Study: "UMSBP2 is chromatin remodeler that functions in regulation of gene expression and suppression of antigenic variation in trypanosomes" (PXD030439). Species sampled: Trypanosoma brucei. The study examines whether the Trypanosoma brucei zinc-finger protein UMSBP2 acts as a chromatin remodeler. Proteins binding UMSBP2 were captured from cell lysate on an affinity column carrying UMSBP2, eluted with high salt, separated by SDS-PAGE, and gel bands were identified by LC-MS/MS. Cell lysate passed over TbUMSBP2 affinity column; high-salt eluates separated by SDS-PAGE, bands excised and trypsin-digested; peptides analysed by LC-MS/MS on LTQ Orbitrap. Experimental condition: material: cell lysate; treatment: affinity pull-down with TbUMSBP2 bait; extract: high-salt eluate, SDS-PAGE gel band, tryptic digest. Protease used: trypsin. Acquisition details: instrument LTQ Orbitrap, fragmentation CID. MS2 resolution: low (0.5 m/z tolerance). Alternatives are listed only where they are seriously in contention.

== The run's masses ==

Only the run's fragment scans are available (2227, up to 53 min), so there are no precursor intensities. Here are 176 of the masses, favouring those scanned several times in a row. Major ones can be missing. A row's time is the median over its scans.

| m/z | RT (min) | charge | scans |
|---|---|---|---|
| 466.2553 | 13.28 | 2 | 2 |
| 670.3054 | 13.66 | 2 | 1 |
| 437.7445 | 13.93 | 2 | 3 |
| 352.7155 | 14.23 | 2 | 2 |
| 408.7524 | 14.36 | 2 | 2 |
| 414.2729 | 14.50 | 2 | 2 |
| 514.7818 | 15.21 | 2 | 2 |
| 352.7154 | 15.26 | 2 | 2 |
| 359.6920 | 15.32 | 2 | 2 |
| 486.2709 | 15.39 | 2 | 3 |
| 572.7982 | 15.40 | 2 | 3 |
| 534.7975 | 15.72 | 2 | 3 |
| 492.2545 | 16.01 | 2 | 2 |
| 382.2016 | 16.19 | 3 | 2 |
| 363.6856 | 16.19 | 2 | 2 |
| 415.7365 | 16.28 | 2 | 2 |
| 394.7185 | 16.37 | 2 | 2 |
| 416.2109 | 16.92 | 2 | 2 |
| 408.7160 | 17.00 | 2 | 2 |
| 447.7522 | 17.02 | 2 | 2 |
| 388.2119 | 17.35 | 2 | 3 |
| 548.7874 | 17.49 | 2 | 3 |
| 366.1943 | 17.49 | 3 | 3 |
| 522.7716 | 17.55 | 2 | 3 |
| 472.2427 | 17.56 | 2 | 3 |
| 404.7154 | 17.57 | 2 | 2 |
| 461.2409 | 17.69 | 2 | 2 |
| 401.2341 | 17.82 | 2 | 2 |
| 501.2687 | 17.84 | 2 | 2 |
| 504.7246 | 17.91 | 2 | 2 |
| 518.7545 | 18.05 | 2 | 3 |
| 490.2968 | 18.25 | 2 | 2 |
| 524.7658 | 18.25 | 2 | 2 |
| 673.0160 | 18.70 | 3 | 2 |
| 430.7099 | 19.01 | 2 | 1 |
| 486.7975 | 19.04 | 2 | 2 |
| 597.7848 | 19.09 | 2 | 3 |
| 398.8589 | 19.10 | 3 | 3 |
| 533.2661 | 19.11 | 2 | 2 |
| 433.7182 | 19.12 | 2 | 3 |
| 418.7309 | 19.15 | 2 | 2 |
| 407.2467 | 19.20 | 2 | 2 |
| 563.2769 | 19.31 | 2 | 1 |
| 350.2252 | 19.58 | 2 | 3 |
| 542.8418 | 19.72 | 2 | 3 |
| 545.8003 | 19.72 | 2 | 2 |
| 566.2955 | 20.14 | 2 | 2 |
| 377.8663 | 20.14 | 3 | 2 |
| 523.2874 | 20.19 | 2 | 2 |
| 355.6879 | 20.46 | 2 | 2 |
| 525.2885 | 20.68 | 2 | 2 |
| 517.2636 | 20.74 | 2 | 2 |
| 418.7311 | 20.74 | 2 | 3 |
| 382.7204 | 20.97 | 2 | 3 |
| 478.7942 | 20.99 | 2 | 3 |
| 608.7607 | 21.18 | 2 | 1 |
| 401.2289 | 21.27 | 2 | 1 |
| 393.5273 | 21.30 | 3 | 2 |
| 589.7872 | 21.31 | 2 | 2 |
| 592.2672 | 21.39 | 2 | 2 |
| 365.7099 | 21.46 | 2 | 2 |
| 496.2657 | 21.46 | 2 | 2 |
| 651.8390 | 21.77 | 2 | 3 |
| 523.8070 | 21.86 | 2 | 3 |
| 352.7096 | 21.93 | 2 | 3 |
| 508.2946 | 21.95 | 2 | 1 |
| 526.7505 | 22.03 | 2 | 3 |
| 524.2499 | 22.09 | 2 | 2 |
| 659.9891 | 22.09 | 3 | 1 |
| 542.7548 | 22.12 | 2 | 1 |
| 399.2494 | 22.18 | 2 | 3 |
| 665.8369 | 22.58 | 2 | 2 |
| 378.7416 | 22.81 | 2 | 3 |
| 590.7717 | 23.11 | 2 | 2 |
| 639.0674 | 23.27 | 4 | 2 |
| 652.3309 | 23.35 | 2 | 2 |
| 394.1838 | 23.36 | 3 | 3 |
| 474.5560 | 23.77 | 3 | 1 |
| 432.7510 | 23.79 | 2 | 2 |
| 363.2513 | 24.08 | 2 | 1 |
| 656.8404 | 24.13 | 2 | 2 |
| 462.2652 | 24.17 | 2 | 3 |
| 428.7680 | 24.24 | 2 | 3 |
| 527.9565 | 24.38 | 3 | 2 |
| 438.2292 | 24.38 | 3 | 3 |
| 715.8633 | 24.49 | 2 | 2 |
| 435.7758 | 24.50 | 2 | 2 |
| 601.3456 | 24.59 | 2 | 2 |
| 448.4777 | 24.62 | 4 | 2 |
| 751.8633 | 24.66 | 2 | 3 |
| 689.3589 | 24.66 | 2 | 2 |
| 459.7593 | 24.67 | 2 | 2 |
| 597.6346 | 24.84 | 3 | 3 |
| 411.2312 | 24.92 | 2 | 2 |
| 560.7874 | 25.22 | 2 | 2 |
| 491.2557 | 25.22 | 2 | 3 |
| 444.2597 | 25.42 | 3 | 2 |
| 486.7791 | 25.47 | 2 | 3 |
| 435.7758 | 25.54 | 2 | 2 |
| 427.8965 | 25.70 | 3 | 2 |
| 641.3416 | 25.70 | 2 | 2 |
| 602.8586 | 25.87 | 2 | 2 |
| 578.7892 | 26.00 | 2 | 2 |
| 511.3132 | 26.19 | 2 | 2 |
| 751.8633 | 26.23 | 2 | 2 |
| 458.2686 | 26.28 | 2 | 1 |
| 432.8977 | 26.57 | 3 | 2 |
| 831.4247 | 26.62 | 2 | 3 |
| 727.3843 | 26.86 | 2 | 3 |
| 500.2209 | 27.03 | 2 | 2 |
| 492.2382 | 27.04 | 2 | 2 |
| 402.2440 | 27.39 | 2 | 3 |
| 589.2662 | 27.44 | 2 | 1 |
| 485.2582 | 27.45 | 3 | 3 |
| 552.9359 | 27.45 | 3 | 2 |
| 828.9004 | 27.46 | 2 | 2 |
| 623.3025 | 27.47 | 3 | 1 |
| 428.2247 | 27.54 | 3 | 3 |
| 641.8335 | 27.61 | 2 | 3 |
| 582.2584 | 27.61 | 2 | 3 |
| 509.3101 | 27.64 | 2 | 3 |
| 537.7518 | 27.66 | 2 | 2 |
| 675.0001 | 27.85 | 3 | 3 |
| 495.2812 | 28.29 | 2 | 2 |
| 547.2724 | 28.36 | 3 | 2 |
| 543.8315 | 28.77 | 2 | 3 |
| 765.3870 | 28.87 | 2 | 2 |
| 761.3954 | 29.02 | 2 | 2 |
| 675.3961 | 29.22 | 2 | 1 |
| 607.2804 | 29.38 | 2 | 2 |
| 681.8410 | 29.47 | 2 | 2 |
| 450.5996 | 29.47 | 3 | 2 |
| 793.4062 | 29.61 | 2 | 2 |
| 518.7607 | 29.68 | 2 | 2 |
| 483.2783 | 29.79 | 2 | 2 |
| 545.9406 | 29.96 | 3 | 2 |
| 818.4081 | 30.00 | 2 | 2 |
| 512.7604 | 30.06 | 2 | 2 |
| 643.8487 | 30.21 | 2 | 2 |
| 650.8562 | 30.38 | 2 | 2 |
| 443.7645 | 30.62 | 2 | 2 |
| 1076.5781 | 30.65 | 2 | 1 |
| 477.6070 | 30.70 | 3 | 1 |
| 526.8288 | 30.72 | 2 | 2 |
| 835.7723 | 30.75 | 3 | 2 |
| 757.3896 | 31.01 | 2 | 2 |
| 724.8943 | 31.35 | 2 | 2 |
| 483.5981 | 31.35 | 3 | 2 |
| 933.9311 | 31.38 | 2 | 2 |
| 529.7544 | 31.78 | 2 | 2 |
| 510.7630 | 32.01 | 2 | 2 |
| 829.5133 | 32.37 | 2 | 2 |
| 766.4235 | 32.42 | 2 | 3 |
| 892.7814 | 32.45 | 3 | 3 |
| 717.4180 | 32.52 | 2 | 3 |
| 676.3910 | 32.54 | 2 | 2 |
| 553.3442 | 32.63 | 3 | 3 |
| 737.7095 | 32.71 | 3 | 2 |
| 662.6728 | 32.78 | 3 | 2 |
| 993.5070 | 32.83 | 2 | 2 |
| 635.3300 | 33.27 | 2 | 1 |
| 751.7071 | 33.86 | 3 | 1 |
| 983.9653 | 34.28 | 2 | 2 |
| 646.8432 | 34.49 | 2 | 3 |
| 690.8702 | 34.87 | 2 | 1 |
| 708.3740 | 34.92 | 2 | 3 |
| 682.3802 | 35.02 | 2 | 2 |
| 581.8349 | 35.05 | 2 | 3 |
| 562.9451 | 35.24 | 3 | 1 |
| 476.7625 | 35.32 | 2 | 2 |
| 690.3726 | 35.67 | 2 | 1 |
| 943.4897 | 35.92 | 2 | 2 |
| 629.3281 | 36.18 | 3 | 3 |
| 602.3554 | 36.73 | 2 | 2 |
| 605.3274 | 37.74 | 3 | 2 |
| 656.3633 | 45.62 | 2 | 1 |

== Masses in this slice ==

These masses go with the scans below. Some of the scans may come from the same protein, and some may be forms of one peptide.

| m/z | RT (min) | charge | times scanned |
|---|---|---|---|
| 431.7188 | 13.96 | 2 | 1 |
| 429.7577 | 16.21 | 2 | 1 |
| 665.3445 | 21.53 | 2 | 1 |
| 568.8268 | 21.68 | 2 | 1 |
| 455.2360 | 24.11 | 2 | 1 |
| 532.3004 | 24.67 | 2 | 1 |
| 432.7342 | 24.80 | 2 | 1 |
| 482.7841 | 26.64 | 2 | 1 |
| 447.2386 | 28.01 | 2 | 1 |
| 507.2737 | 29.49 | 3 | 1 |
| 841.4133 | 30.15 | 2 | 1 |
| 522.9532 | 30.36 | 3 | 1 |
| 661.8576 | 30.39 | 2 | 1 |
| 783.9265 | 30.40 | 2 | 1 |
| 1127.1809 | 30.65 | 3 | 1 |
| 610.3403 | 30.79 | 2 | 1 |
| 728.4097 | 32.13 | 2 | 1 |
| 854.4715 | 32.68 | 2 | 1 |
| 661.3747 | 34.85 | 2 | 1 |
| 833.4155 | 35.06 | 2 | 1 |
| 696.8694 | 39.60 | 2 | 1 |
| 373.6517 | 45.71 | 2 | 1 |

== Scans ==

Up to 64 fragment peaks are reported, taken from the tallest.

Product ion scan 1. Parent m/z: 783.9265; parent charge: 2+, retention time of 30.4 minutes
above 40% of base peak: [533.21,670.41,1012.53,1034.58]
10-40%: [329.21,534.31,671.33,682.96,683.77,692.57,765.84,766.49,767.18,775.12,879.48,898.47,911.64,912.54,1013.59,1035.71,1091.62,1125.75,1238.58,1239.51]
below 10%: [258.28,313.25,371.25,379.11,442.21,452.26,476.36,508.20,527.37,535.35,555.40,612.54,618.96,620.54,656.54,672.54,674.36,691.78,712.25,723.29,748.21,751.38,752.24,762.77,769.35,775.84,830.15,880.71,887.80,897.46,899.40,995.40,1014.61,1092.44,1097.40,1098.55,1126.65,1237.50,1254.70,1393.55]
Best candidate: AIQELTQIHGFGPR, very strong
Source protein: DNA polymerase (Tb05.26K5.520, D6XGL4)
Ion assignments:
329.21 y3
476.36 y4
533.21 y5
670.41 y6
911.64 y8
1012.53 y9
1125.75 y10
1254.70 y11
313.25 b3
442.21 b4
555.40 b5
656.54 b6
897.46 b8
1034.58 b9
1091.62 b10
1238.58 b11
682.96 y12-H2O(2+)
879.48 b8-H2O
527.37 a5
766.49 b7-H2O or y7-NH3
775.12 p-H2O(2+)
534.31 y5 isotope
671.33 y6 isotope
912.54 y8 isotope
1013.59 y9 isotope
1035.71 b9 isotope
1092.44 b10 isotope
1126.65 y10 isotope

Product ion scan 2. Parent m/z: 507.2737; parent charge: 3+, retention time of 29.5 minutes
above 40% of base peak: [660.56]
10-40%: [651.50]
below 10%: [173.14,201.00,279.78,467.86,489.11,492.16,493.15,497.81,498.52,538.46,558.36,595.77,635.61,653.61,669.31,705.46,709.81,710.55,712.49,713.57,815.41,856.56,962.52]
Best candidate: TVEDLEKFPGIGSK, very strong
Source protein: DNA polymerase (Tb05.26K5.520, D6XGL4)
Ion assignments:
705.46 y7
538.46 y10(2+)
660.56 y12(2+)
815.41 b7
651.50 y12-H2O(2+)
173.14 a2

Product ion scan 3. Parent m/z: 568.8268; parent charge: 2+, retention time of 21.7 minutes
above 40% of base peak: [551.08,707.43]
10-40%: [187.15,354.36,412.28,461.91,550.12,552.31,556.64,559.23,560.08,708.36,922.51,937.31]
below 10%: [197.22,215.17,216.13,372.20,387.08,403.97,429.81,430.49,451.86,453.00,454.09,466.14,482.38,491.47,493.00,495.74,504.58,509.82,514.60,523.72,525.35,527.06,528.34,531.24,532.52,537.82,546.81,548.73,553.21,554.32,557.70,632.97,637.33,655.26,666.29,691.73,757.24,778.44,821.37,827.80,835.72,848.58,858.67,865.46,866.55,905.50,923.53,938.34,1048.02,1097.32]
Best candidate: TISQPQPLPR, very strong
Source protein: Paraflagellar rod component (Tb08.30K1.530, Q57TU7)
Ion assignments:
482.38 y4
707.43 y6
354.36 y6(2+)
922.51 y8
461.91 y8(2+)
215.17 b2
655.26 b6
865.46 b8
905.50 y8-NH3
197.22 b2-H2O
412.28 b4-H2O
637.33 b6-H2O
848.58 b8-NH3
187.15 a2
708.36 y6 isotope
866.55 b8 isotope
923.53 y8 isotope

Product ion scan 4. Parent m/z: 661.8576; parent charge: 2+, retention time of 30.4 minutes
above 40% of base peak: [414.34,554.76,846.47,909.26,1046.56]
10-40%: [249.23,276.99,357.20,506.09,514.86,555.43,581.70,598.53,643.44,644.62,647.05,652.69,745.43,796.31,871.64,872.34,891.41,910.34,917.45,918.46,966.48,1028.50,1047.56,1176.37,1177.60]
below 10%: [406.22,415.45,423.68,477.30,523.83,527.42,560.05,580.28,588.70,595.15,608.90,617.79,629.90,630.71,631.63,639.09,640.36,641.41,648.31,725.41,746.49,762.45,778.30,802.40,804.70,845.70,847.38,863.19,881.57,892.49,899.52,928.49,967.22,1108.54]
Best candidate: YLEATM(+15.99)ALGPLK, very strong
Source protein: DNA polymerase (Tb05.26K5.520, D6XGL4)
Ion assignments:
357.20 y3
414.34 y4
527.42 y5
745.43 y7
846.47 y8
423.68 y8(2+)
917.45 y9
1046.56 y10
523.83 y10(2+)
276.99 b2
406.22 b3
477.30 b4
725.41 b6
796.31 b7
909.26 b8
966.48 b9
899.52 y9-H2O
1028.50 y10-H2O
514.86 y10-H2O(2+)
778.30 b7-H2O
891.41 b8-H2O
249.23 a2
652.69 p-H2O(2+)
415.45 y4 isotope
746.49 y7 isotope
847.38 y8 isotope
892.49 b8-H2O isotope
910.34 b8 isotope
918.46 y9 isotope
1047.56 y10 isotope

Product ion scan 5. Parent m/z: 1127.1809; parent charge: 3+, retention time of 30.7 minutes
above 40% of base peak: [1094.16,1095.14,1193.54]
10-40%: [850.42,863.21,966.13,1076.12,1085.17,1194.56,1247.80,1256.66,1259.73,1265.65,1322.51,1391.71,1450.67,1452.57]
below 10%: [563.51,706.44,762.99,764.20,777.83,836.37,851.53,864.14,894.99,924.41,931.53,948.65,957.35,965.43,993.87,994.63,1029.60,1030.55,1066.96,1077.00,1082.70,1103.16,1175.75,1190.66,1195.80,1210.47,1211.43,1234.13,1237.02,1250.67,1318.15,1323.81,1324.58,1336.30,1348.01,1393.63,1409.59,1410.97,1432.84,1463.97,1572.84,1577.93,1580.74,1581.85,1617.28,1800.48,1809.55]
Best candidate: SQM(+15.99)KQEDPYSSSSVTEEGAEPFVSSISGNSAK, strong
Source protein: DNA polymerase (Tb05.26K5.520, D6XGL4)
Ion assignments:
850.42 y9
1193.54 y12
1322.51 y13
1393.63 y14
1450.67 y15
863.21 b7
836.37 b15(2+)
965.43 b17(2+)
993.87 b18(2+)
1029.60 b19(2+)
1094.16 b20(2+)
1265.65 b23(2+)
1452.57 b27(2+)
1581.85 b30(2+)
1617.28 b31(2+)
1256.66 b23-H2O(2+)
1085.17 b20-H2O(2+) or y22(2+)
851.53 y9 isotope
864.14 b7 isotope
1194.56 y12 isotope

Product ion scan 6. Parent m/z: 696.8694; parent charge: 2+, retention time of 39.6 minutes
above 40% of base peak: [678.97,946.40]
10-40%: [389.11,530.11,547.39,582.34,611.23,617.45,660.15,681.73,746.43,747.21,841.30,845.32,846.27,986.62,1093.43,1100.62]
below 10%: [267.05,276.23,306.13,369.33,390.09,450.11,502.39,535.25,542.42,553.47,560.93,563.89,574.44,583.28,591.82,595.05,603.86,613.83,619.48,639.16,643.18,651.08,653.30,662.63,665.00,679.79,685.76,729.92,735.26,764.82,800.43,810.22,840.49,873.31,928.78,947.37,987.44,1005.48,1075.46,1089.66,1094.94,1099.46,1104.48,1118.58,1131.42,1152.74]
Best candidate: EGIFTVEDLIEK, very strong
Source protein: DNA polymerase (Tb05.26K5.520, D6XGL4)
Ion assignments:
276.23 y2
389.11 y3
502.39 y4
617.45 y5
746.43 y6
845.32 y7
946.40 y8
1093.43 y9
547.39 y9(2+)
603.86 y10(2+)
1075.46 y9-H2O
530.11 b5-H2O
873.31 b8-H2O
1099.46 b10-H2O
390.09 y3 isotope
846.27 y7 isotope
947.37 y8 isotope

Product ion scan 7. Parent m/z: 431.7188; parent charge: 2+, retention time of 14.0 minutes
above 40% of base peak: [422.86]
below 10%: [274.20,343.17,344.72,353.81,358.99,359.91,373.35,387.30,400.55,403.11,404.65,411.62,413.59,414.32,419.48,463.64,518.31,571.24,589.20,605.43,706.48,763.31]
Best candidate: VGTSDEVR, very strong
Source protein: DNA polymerase (Tb05.26K5.520, D6XGL4)
Ion assignments:
274.20 y2
403.11 y3
518.31 y4
706.48 y6
353.81 y6(2+)
763.31 y7
571.24 b6-H2O
422.86 p-H2O(2+)

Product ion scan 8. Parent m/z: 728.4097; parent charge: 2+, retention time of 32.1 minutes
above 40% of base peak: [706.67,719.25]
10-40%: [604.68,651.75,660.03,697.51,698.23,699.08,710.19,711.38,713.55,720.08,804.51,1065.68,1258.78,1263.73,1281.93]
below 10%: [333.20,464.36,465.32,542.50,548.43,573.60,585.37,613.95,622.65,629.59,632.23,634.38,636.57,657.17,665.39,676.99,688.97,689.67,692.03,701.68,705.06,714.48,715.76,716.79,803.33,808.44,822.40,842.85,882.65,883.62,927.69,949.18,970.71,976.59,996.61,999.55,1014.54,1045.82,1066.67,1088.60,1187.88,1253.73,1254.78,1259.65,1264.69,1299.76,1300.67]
Best candidate: no confident match

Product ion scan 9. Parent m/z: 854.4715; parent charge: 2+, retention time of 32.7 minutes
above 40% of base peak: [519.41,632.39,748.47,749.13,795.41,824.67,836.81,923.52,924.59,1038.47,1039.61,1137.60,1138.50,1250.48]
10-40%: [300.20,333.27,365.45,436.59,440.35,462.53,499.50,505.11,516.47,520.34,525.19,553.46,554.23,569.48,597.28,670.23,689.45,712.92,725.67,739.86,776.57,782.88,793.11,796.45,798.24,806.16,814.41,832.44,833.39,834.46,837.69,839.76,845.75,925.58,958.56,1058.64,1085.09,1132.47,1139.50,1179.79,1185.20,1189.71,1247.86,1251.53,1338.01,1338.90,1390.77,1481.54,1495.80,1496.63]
Best candidate: IVASSIVDKYIGESAR, very strong
Source protein: Protease regulatory ATPase subunit 4 (Tb10.70.3930, Q38BP7)
Ion assignments:
333.27 y3
519.41 y5
632.39 y6
795.41 y7
923.52 y8
462.53 y8(2+)
1038.47 y9
1137.60 y10
569.48 y10(2+)
712.92 y13(2+)
1495.80 y14
748.47 y14(2+)
1189.71 b11
440.35 b5-H2O
1058.64 b10-H2O
845.75 p-H2O(2+)
520.34 y5 isotope
796.45 y7 isotope
1138.50 y10 isotope

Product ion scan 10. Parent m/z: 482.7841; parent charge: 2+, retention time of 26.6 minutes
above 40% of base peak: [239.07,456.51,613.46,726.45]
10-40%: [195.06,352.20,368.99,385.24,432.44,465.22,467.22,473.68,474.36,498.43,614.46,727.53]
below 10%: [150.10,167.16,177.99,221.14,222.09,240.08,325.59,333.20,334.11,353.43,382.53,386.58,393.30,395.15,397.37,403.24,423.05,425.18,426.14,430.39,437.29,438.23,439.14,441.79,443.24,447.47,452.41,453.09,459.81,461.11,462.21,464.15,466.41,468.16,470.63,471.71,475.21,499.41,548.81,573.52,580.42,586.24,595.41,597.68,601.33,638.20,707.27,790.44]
Best candidate: THLDLPLR, very strong
Source protein: DNA polymerase (Tb05.26K5.520, D6XGL4)
Ion assignments:
385.24 y3
498.43 y4
613.46 y5
726.45 y6
432.44 y7(2+)
239.07 b2
352.20 b3
467.22 b4
580.42 b5
790.44 b7
595.41 y5-H2O
221.14 b2-H2O
334.11 b3-H2O
473.68 p-H2O(2+)
468.16 b4 isotope
499.41 y4 isotope
614.46 y5 isotope
727.53 y6 isotope

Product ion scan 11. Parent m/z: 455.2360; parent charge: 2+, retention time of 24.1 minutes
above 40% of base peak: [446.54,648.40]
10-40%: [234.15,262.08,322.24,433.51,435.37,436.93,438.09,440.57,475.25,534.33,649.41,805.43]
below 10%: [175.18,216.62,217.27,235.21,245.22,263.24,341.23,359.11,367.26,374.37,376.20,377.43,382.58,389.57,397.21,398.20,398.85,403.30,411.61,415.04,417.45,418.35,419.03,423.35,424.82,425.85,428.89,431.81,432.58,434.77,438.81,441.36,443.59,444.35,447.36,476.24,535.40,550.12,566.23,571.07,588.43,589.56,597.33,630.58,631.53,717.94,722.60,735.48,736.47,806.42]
Best candidate: NFNVIM(+15.99)R, very strong
Source protein: DNA polymerase (Tb05.26K5.520, D6XGL4)
Ion assignments:
175.18 y1
322.24 y2
435.37 y3
534.33 y4
648.40 y5
262.08 b2
376.20 b3
475.25 b4
588.43 b5
735.48 b6
245.22 b2-NH3
359.11 b3-NH3
234.15 a2
446.54 p-H2O(2+)
476.24 b4 isotope
535.40 y4 isotope
649.41 y5 isotope

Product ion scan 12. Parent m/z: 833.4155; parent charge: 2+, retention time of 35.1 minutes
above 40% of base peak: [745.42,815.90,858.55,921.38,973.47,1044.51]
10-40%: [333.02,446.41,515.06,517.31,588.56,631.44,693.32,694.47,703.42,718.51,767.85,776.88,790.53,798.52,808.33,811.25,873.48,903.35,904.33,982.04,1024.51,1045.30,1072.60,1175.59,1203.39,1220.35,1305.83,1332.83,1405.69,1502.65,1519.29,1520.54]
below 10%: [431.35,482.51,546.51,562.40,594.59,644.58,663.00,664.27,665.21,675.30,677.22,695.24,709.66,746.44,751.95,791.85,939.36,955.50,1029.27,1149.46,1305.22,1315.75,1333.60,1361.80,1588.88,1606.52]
Best candidate: IFTEMADLNNALGEK, very strong
Source protein: DNA polymerase (Tb05.26K5.520, D6XGL4)
Ion assignments:
446.41 y4
517.31 y5
631.44 y6
745.42 y7
858.55 y8
973.47 y9
1044.51 y10
1175.59 y11
588.56 y11(2+)
1405.69 y13
703.42 y13(2+)
776.88 y14(2+)
693.32 b6
808.33 b7
921.38 b8
1149.46 b10
955.50 y9-H2O
694.47 y13-H2O(2+)
767.85 y14-H2O(2+)
675.30 b6-H2O
903.35 b8-H2O
1315.75 b12-H2O
1502.65 b14-NH3
746.44 y7 isotope
904.33 b8-H2O isotope

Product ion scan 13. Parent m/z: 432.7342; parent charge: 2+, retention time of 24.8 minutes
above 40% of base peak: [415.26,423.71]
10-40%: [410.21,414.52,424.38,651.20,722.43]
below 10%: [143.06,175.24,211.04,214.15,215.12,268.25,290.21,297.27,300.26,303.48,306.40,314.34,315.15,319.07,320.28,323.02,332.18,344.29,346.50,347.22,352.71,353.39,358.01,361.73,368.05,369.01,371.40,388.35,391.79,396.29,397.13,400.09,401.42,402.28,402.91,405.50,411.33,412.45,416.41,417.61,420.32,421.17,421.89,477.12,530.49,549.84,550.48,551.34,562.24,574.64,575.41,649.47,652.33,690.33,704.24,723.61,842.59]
Best candidate: AAATLFDR, very strong
Source protein: DNA polymerase (Tb05.26K5.520, D6XGL4)
Ion assignments:
175.24 y1
290.21 y2
550.48 y4
651.20 y5
722.43 y6
143.06 b2
214.15 b3
315.15 b4
575.41 b6
690.33 b7
297.27 b4-H2O
410.21 b5-H2O
423.71 p-H2O(2+)
411.33 b5-H2O isotope
551.34 y4 isotope
652.33 y5 isotope
723.61 y6 isotope

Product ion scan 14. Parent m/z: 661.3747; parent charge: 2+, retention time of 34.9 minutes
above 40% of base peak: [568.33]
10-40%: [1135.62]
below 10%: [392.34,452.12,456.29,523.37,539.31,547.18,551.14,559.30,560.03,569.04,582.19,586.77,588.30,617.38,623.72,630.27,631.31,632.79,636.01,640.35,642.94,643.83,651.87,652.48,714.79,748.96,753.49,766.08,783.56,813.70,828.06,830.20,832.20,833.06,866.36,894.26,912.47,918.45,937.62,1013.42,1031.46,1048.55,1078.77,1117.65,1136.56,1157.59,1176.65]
Best candidate: SVPTALLTFTGSK, very strong
Source protein: DNA polymerase (Tb05.26K5.520, D6XGL4)
Ion assignments:
392.34 y4
539.31 y5
640.35 y6
753.49 y7
866.36 y8
1135.62 y11
568.33 y11(2+)
783.56 b8
1117.65 y11-H2O
559.30 y11-H2O(2+)
1136.56 y11 isotope

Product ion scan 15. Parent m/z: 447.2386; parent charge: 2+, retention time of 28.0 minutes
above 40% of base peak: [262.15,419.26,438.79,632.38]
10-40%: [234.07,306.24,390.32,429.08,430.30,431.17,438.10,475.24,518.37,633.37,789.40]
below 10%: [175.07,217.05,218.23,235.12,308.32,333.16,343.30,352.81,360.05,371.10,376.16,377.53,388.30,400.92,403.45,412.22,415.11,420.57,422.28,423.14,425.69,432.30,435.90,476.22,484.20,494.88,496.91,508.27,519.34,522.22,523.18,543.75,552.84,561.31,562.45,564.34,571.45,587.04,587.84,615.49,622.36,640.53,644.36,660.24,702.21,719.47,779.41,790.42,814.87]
Relative to scan 11, the neutral mass is about 15.99 Da lighter. Recurring here: that scan's b2, b3, b4 and y1. Moved by the same mass: scan 11's b6 to 719.47, y2 to 306.24, y3 to 419.26, y4 to 518.37, y5 to 632.38.
Best candidate: NFNVIMR, very strong
Source protein: DNA polymerase (Tb05.26K5.520, D6XGL4)
Ion assignments:
175.07 y1
306.24 y2
419.26 y3
518.37 y4
632.38 y5
779.41 y6
390.32 y6(2+)
262.15 b2
376.16 b3
475.24 b4
719.47 b6
234.07 a2
438.10 p-H2O(2+)
476.22 b4 isotope
519.34 y4 isotope
633.37 y5 isotope

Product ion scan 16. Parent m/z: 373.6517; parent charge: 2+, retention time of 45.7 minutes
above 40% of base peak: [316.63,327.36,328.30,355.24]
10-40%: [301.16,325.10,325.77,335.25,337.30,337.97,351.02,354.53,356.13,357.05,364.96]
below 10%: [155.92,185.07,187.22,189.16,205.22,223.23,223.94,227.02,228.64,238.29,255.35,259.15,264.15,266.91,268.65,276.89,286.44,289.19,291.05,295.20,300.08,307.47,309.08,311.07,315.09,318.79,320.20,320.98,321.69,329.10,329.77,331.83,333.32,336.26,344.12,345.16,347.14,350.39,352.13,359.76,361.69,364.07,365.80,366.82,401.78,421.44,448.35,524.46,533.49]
Best candidate: none found

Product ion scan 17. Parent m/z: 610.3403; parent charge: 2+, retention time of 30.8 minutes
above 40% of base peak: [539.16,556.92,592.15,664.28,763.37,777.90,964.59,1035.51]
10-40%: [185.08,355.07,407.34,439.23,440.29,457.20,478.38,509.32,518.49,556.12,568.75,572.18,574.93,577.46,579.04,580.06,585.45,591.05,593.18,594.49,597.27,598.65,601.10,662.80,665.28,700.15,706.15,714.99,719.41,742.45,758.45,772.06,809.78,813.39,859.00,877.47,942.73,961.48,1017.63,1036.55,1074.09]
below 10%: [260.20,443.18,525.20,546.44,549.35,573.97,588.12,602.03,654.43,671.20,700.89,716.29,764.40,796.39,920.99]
Best candidate: AIASNVDAAFLK, very strong
Source protein: Protease regulatory ATPase subunit 4 (Tb10.70.3930, Q38BP7)
Ion assignments:
260.20 y2
407.34 y3
478.38 y4
549.35 y5
664.28 y6
763.37 y7
877.47 y8
964.59 y9
1035.51 y10
518.49 y10(2+)
574.93 y11(2+)
185.08 b2
457.20 b5
671.20 b7
742.45 b8
813.39 b9
439.23 b5-H2O
796.39 b9-NH3
665.28 y6 isotope
764.40 y7 isotope
1036.55 y10 isotope

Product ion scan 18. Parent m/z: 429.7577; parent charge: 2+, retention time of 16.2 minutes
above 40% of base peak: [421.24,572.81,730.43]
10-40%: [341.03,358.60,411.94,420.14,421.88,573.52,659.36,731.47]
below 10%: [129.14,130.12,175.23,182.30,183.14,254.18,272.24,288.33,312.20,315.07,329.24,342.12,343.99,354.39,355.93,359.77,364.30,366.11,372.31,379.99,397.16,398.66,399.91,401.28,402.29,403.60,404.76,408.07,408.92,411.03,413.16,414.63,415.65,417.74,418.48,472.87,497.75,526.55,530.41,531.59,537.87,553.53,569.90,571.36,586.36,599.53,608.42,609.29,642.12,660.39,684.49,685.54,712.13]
Best candidate: KAEEIIR, very strong
Source protein: DNA polymerase (Tb05.26K5.520, D6XGL4)
Ion assignments:
175.23 y1
288.33 y2
401.28 y3
530.41 y4
659.36 y5
730.43 y6
329.24 b3
571.36 b5
684.49 b6
183.14 b2-NH3
402.29 y3 isotope
531.59 y4 isotope
660.39 y5 isotope
685.54 b6 isotope
731.47 y6 isotope

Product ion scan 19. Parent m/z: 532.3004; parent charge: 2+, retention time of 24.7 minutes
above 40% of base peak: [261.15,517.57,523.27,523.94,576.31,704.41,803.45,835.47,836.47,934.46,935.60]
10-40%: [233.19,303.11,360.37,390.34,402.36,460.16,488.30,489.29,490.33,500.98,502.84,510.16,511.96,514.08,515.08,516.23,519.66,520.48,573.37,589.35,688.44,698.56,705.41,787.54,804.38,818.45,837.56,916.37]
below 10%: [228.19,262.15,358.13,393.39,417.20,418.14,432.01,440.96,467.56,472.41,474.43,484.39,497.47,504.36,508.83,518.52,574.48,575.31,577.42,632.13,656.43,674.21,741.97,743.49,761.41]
Best candidate: FIVQSVSGAR, very strong
Source protein: Protease regulatory ATPase subunit 4 (Tb10.70.3930, Q38BP7)
Ion assignments:
303.11 y3
390.34 y4
489.29 y5
576.31 y6
704.41 y7
803.45 y8
402.36 y8(2+)
261.15 b2
360.37 b3
488.30 b4
575.31 b5
761.41 b7
818.45 b8
228.19 y2-H2O
656.43 b6-H2O
743.49 b7-H2O
233.19 a2
523.27 p-H2O(2+)
577.42 y6 isotope
705.41 y7 isotope
804.38 y8 isotope

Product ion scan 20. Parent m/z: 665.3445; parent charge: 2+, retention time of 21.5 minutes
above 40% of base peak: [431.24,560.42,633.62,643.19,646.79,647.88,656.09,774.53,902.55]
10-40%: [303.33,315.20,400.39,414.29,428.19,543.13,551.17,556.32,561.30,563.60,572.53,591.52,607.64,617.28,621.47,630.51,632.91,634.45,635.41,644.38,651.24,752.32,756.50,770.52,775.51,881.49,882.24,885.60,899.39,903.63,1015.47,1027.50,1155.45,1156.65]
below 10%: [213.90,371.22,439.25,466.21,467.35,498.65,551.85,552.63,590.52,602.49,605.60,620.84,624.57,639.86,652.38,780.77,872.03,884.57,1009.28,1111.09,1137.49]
Best candidate: ADQIQLTEQQR, very strong
Source protein: DNA polymerase (Tb05.26K5.520, D6XGL4)
Ion assignments:
303.33 y2
431.24 y3
560.42 y4
774.53 y6
902.55 y7
1015.47 y8
572.53 y9(2+)
315.20 b3
428.19 b4
556.32 b5
770.52 b7
899.39 b8
1027.50 b9
1155.45 b10
414.29 y3-NH3
756.50 y6-H2O
884.57 y7-H2O
885.60 y7-NH3
620.84 y10-H2O(2+)
752.32 b7-H2O
881.49 b8-H2O
1137.49 b10-H2O
400.39 a4
656.09 p-H2O(2+)
561.30 y4 isotope
775.51 y6 isotope
903.63 y7 isotope

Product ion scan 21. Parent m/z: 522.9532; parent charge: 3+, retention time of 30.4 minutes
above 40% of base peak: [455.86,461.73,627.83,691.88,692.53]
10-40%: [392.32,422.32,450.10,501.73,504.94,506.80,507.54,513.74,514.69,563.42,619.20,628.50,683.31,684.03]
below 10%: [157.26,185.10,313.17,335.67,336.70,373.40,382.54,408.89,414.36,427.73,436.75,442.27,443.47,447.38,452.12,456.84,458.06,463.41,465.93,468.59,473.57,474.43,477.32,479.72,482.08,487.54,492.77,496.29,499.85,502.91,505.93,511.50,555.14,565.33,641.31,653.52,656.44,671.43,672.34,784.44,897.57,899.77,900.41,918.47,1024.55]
Same neutral mass as scan 1, at another charge and at about the same time. Shared peaks include that scan's b3, b4, b6 and b8.
Best candidate: AIQELTQIHGFGPR, very strong
Source protein: DNA polymerase (Tb05.26K5.520, D6XGL4)
Ion assignments:
392.32 y7(2+)
506.80 y9(2+)
563.42 y10(2+)
627.83 y11(2+)
691.88 y12(2+)
461.73 y12(3+)
185.10 b2
313.17 b3
442.27 b4
656.44 b6
784.44 b7
897.57 b8
455.86 y8(2+) or y12-H2O(3+)
555.14 b5 or y10-NH3(2+)

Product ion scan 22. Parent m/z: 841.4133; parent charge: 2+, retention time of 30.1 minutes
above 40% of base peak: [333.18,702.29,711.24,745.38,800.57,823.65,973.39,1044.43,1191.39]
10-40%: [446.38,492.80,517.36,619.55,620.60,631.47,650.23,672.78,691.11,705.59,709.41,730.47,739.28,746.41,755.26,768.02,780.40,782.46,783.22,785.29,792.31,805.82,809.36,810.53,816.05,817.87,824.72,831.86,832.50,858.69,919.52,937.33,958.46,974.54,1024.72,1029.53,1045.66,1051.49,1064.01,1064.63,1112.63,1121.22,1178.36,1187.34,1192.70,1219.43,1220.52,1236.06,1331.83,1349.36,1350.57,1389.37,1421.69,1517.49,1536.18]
Relative to scan 12, the neutral mass is about 16.00 Da heavier. The peaks in common include scan 12's y4, y5, y6, y7, y8, y9 and y10. Shifted by that mass, divided by the ion's charge: that scan's b6 to 709.41, b8 to 937.33, y11 to 1191.39, y13 to 1421.69, y13(2+) to 711.24.
Best candidate: IFTEM(+15.99)ADLNNALGEK, very strong
Source protein: DNA polymerase (Tb05.26K5.520, D6XGL4)
Ion assignments:
333.18 y3
446.38 y4
517.36 y5
631.47 y6
745.38 y7
858.69 y8
973.39 y9
1044.43 y10
1191.39 y11
1421.69 y13
711.24 y13(2+)
709.41 b6
937.33 b8
1051.49 b9
919.52 b8-H2O
1219.43 b11-NH3
832.50 p-H2O(2+)
746.41 y7 isotope
974.54 y9 isotope
1220.52 b11-NH3 isotope

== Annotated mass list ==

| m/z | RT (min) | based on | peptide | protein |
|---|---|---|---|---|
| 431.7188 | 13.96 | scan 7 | VGTSDEVR | Tb05.26K5.520 |
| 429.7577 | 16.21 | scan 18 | KAEEIIR | Tb05.26K5.520 |
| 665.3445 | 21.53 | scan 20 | ADQIQLTEQQR | Tb05.26K5.520 |
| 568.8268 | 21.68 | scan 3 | TISQPQPLPR | Tb08.30K1.530 |
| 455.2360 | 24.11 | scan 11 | NFNVIM(+15.99)R | Tb05.26K5.520 |
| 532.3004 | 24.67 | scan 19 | FIVQSVSGAR | Protease regulatory ATPase subunit 4 (Q38BP7) |
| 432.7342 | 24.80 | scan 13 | AAATLFDR | Tb05.26K5.520 |
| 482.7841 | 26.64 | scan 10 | THLDLPLR | Tb05.26K5.520 |
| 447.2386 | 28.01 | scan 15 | NFNVIMR | Tb05.26K5.520 |
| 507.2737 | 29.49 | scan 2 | TVEDLEKFPGIGSK | Tb05.26K5.520 |
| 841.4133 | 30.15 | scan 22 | IFTEM(+15.99)ADLNNALGEK | Tb05.26K5.520 |
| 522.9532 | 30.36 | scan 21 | AIQELTQIHGFGPR | Tb05.26K5.520 |
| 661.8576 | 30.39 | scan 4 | YLEATM(+15.99)ALGPLK | Tb05.26K5.520 |
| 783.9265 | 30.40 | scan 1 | AIQELTQIHGFGPR | Tb05.26K5.520 |
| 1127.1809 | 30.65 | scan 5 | SQM(+15.99)KQEDPYSSSSVTEEGAEPFVSSISGNSAK | Tb05.26K5.520 |
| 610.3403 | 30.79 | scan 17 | AIASNVDAAFLK | Protease regulatory ATPase subunit 4 (Q38BP7) |
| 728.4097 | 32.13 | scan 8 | unknown | - |
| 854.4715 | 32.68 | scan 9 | IVASSIVDKYIGESAR | Protease regulatory ATPase subunit 4 (Q38BP7) |
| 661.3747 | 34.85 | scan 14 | SVPTALLTFTGSK | Tb05.26K5.520 |
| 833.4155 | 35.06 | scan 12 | IFTEMADLNNALGEK | Tb05.26K5.520 |
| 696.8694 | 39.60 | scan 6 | EGIFTVEDLIEK | Tb05.26K5.520 |
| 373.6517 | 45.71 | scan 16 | unknown | - |

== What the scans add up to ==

- Scans 1, 2, 4, 5, 6, 7, 10, 11, 12, 13, 14, 15, 18, 20, 21 and 22: 13 peptides of DNA polymerase (Tb05.26K5.520, D6XGL4). These scans cover residues 20-34, 49-70, 74-80, 97-141, 231-242, 275-294, 312-319 and 336-367 of its 407 residues.
- Scans 9, 17 and 19: 3 peptides of Protease regulatory ATPase subunit 4 (Tb10.70.3930, Q38BP7). These scans cover residues 78-87 and 196-223 of its 399 residues.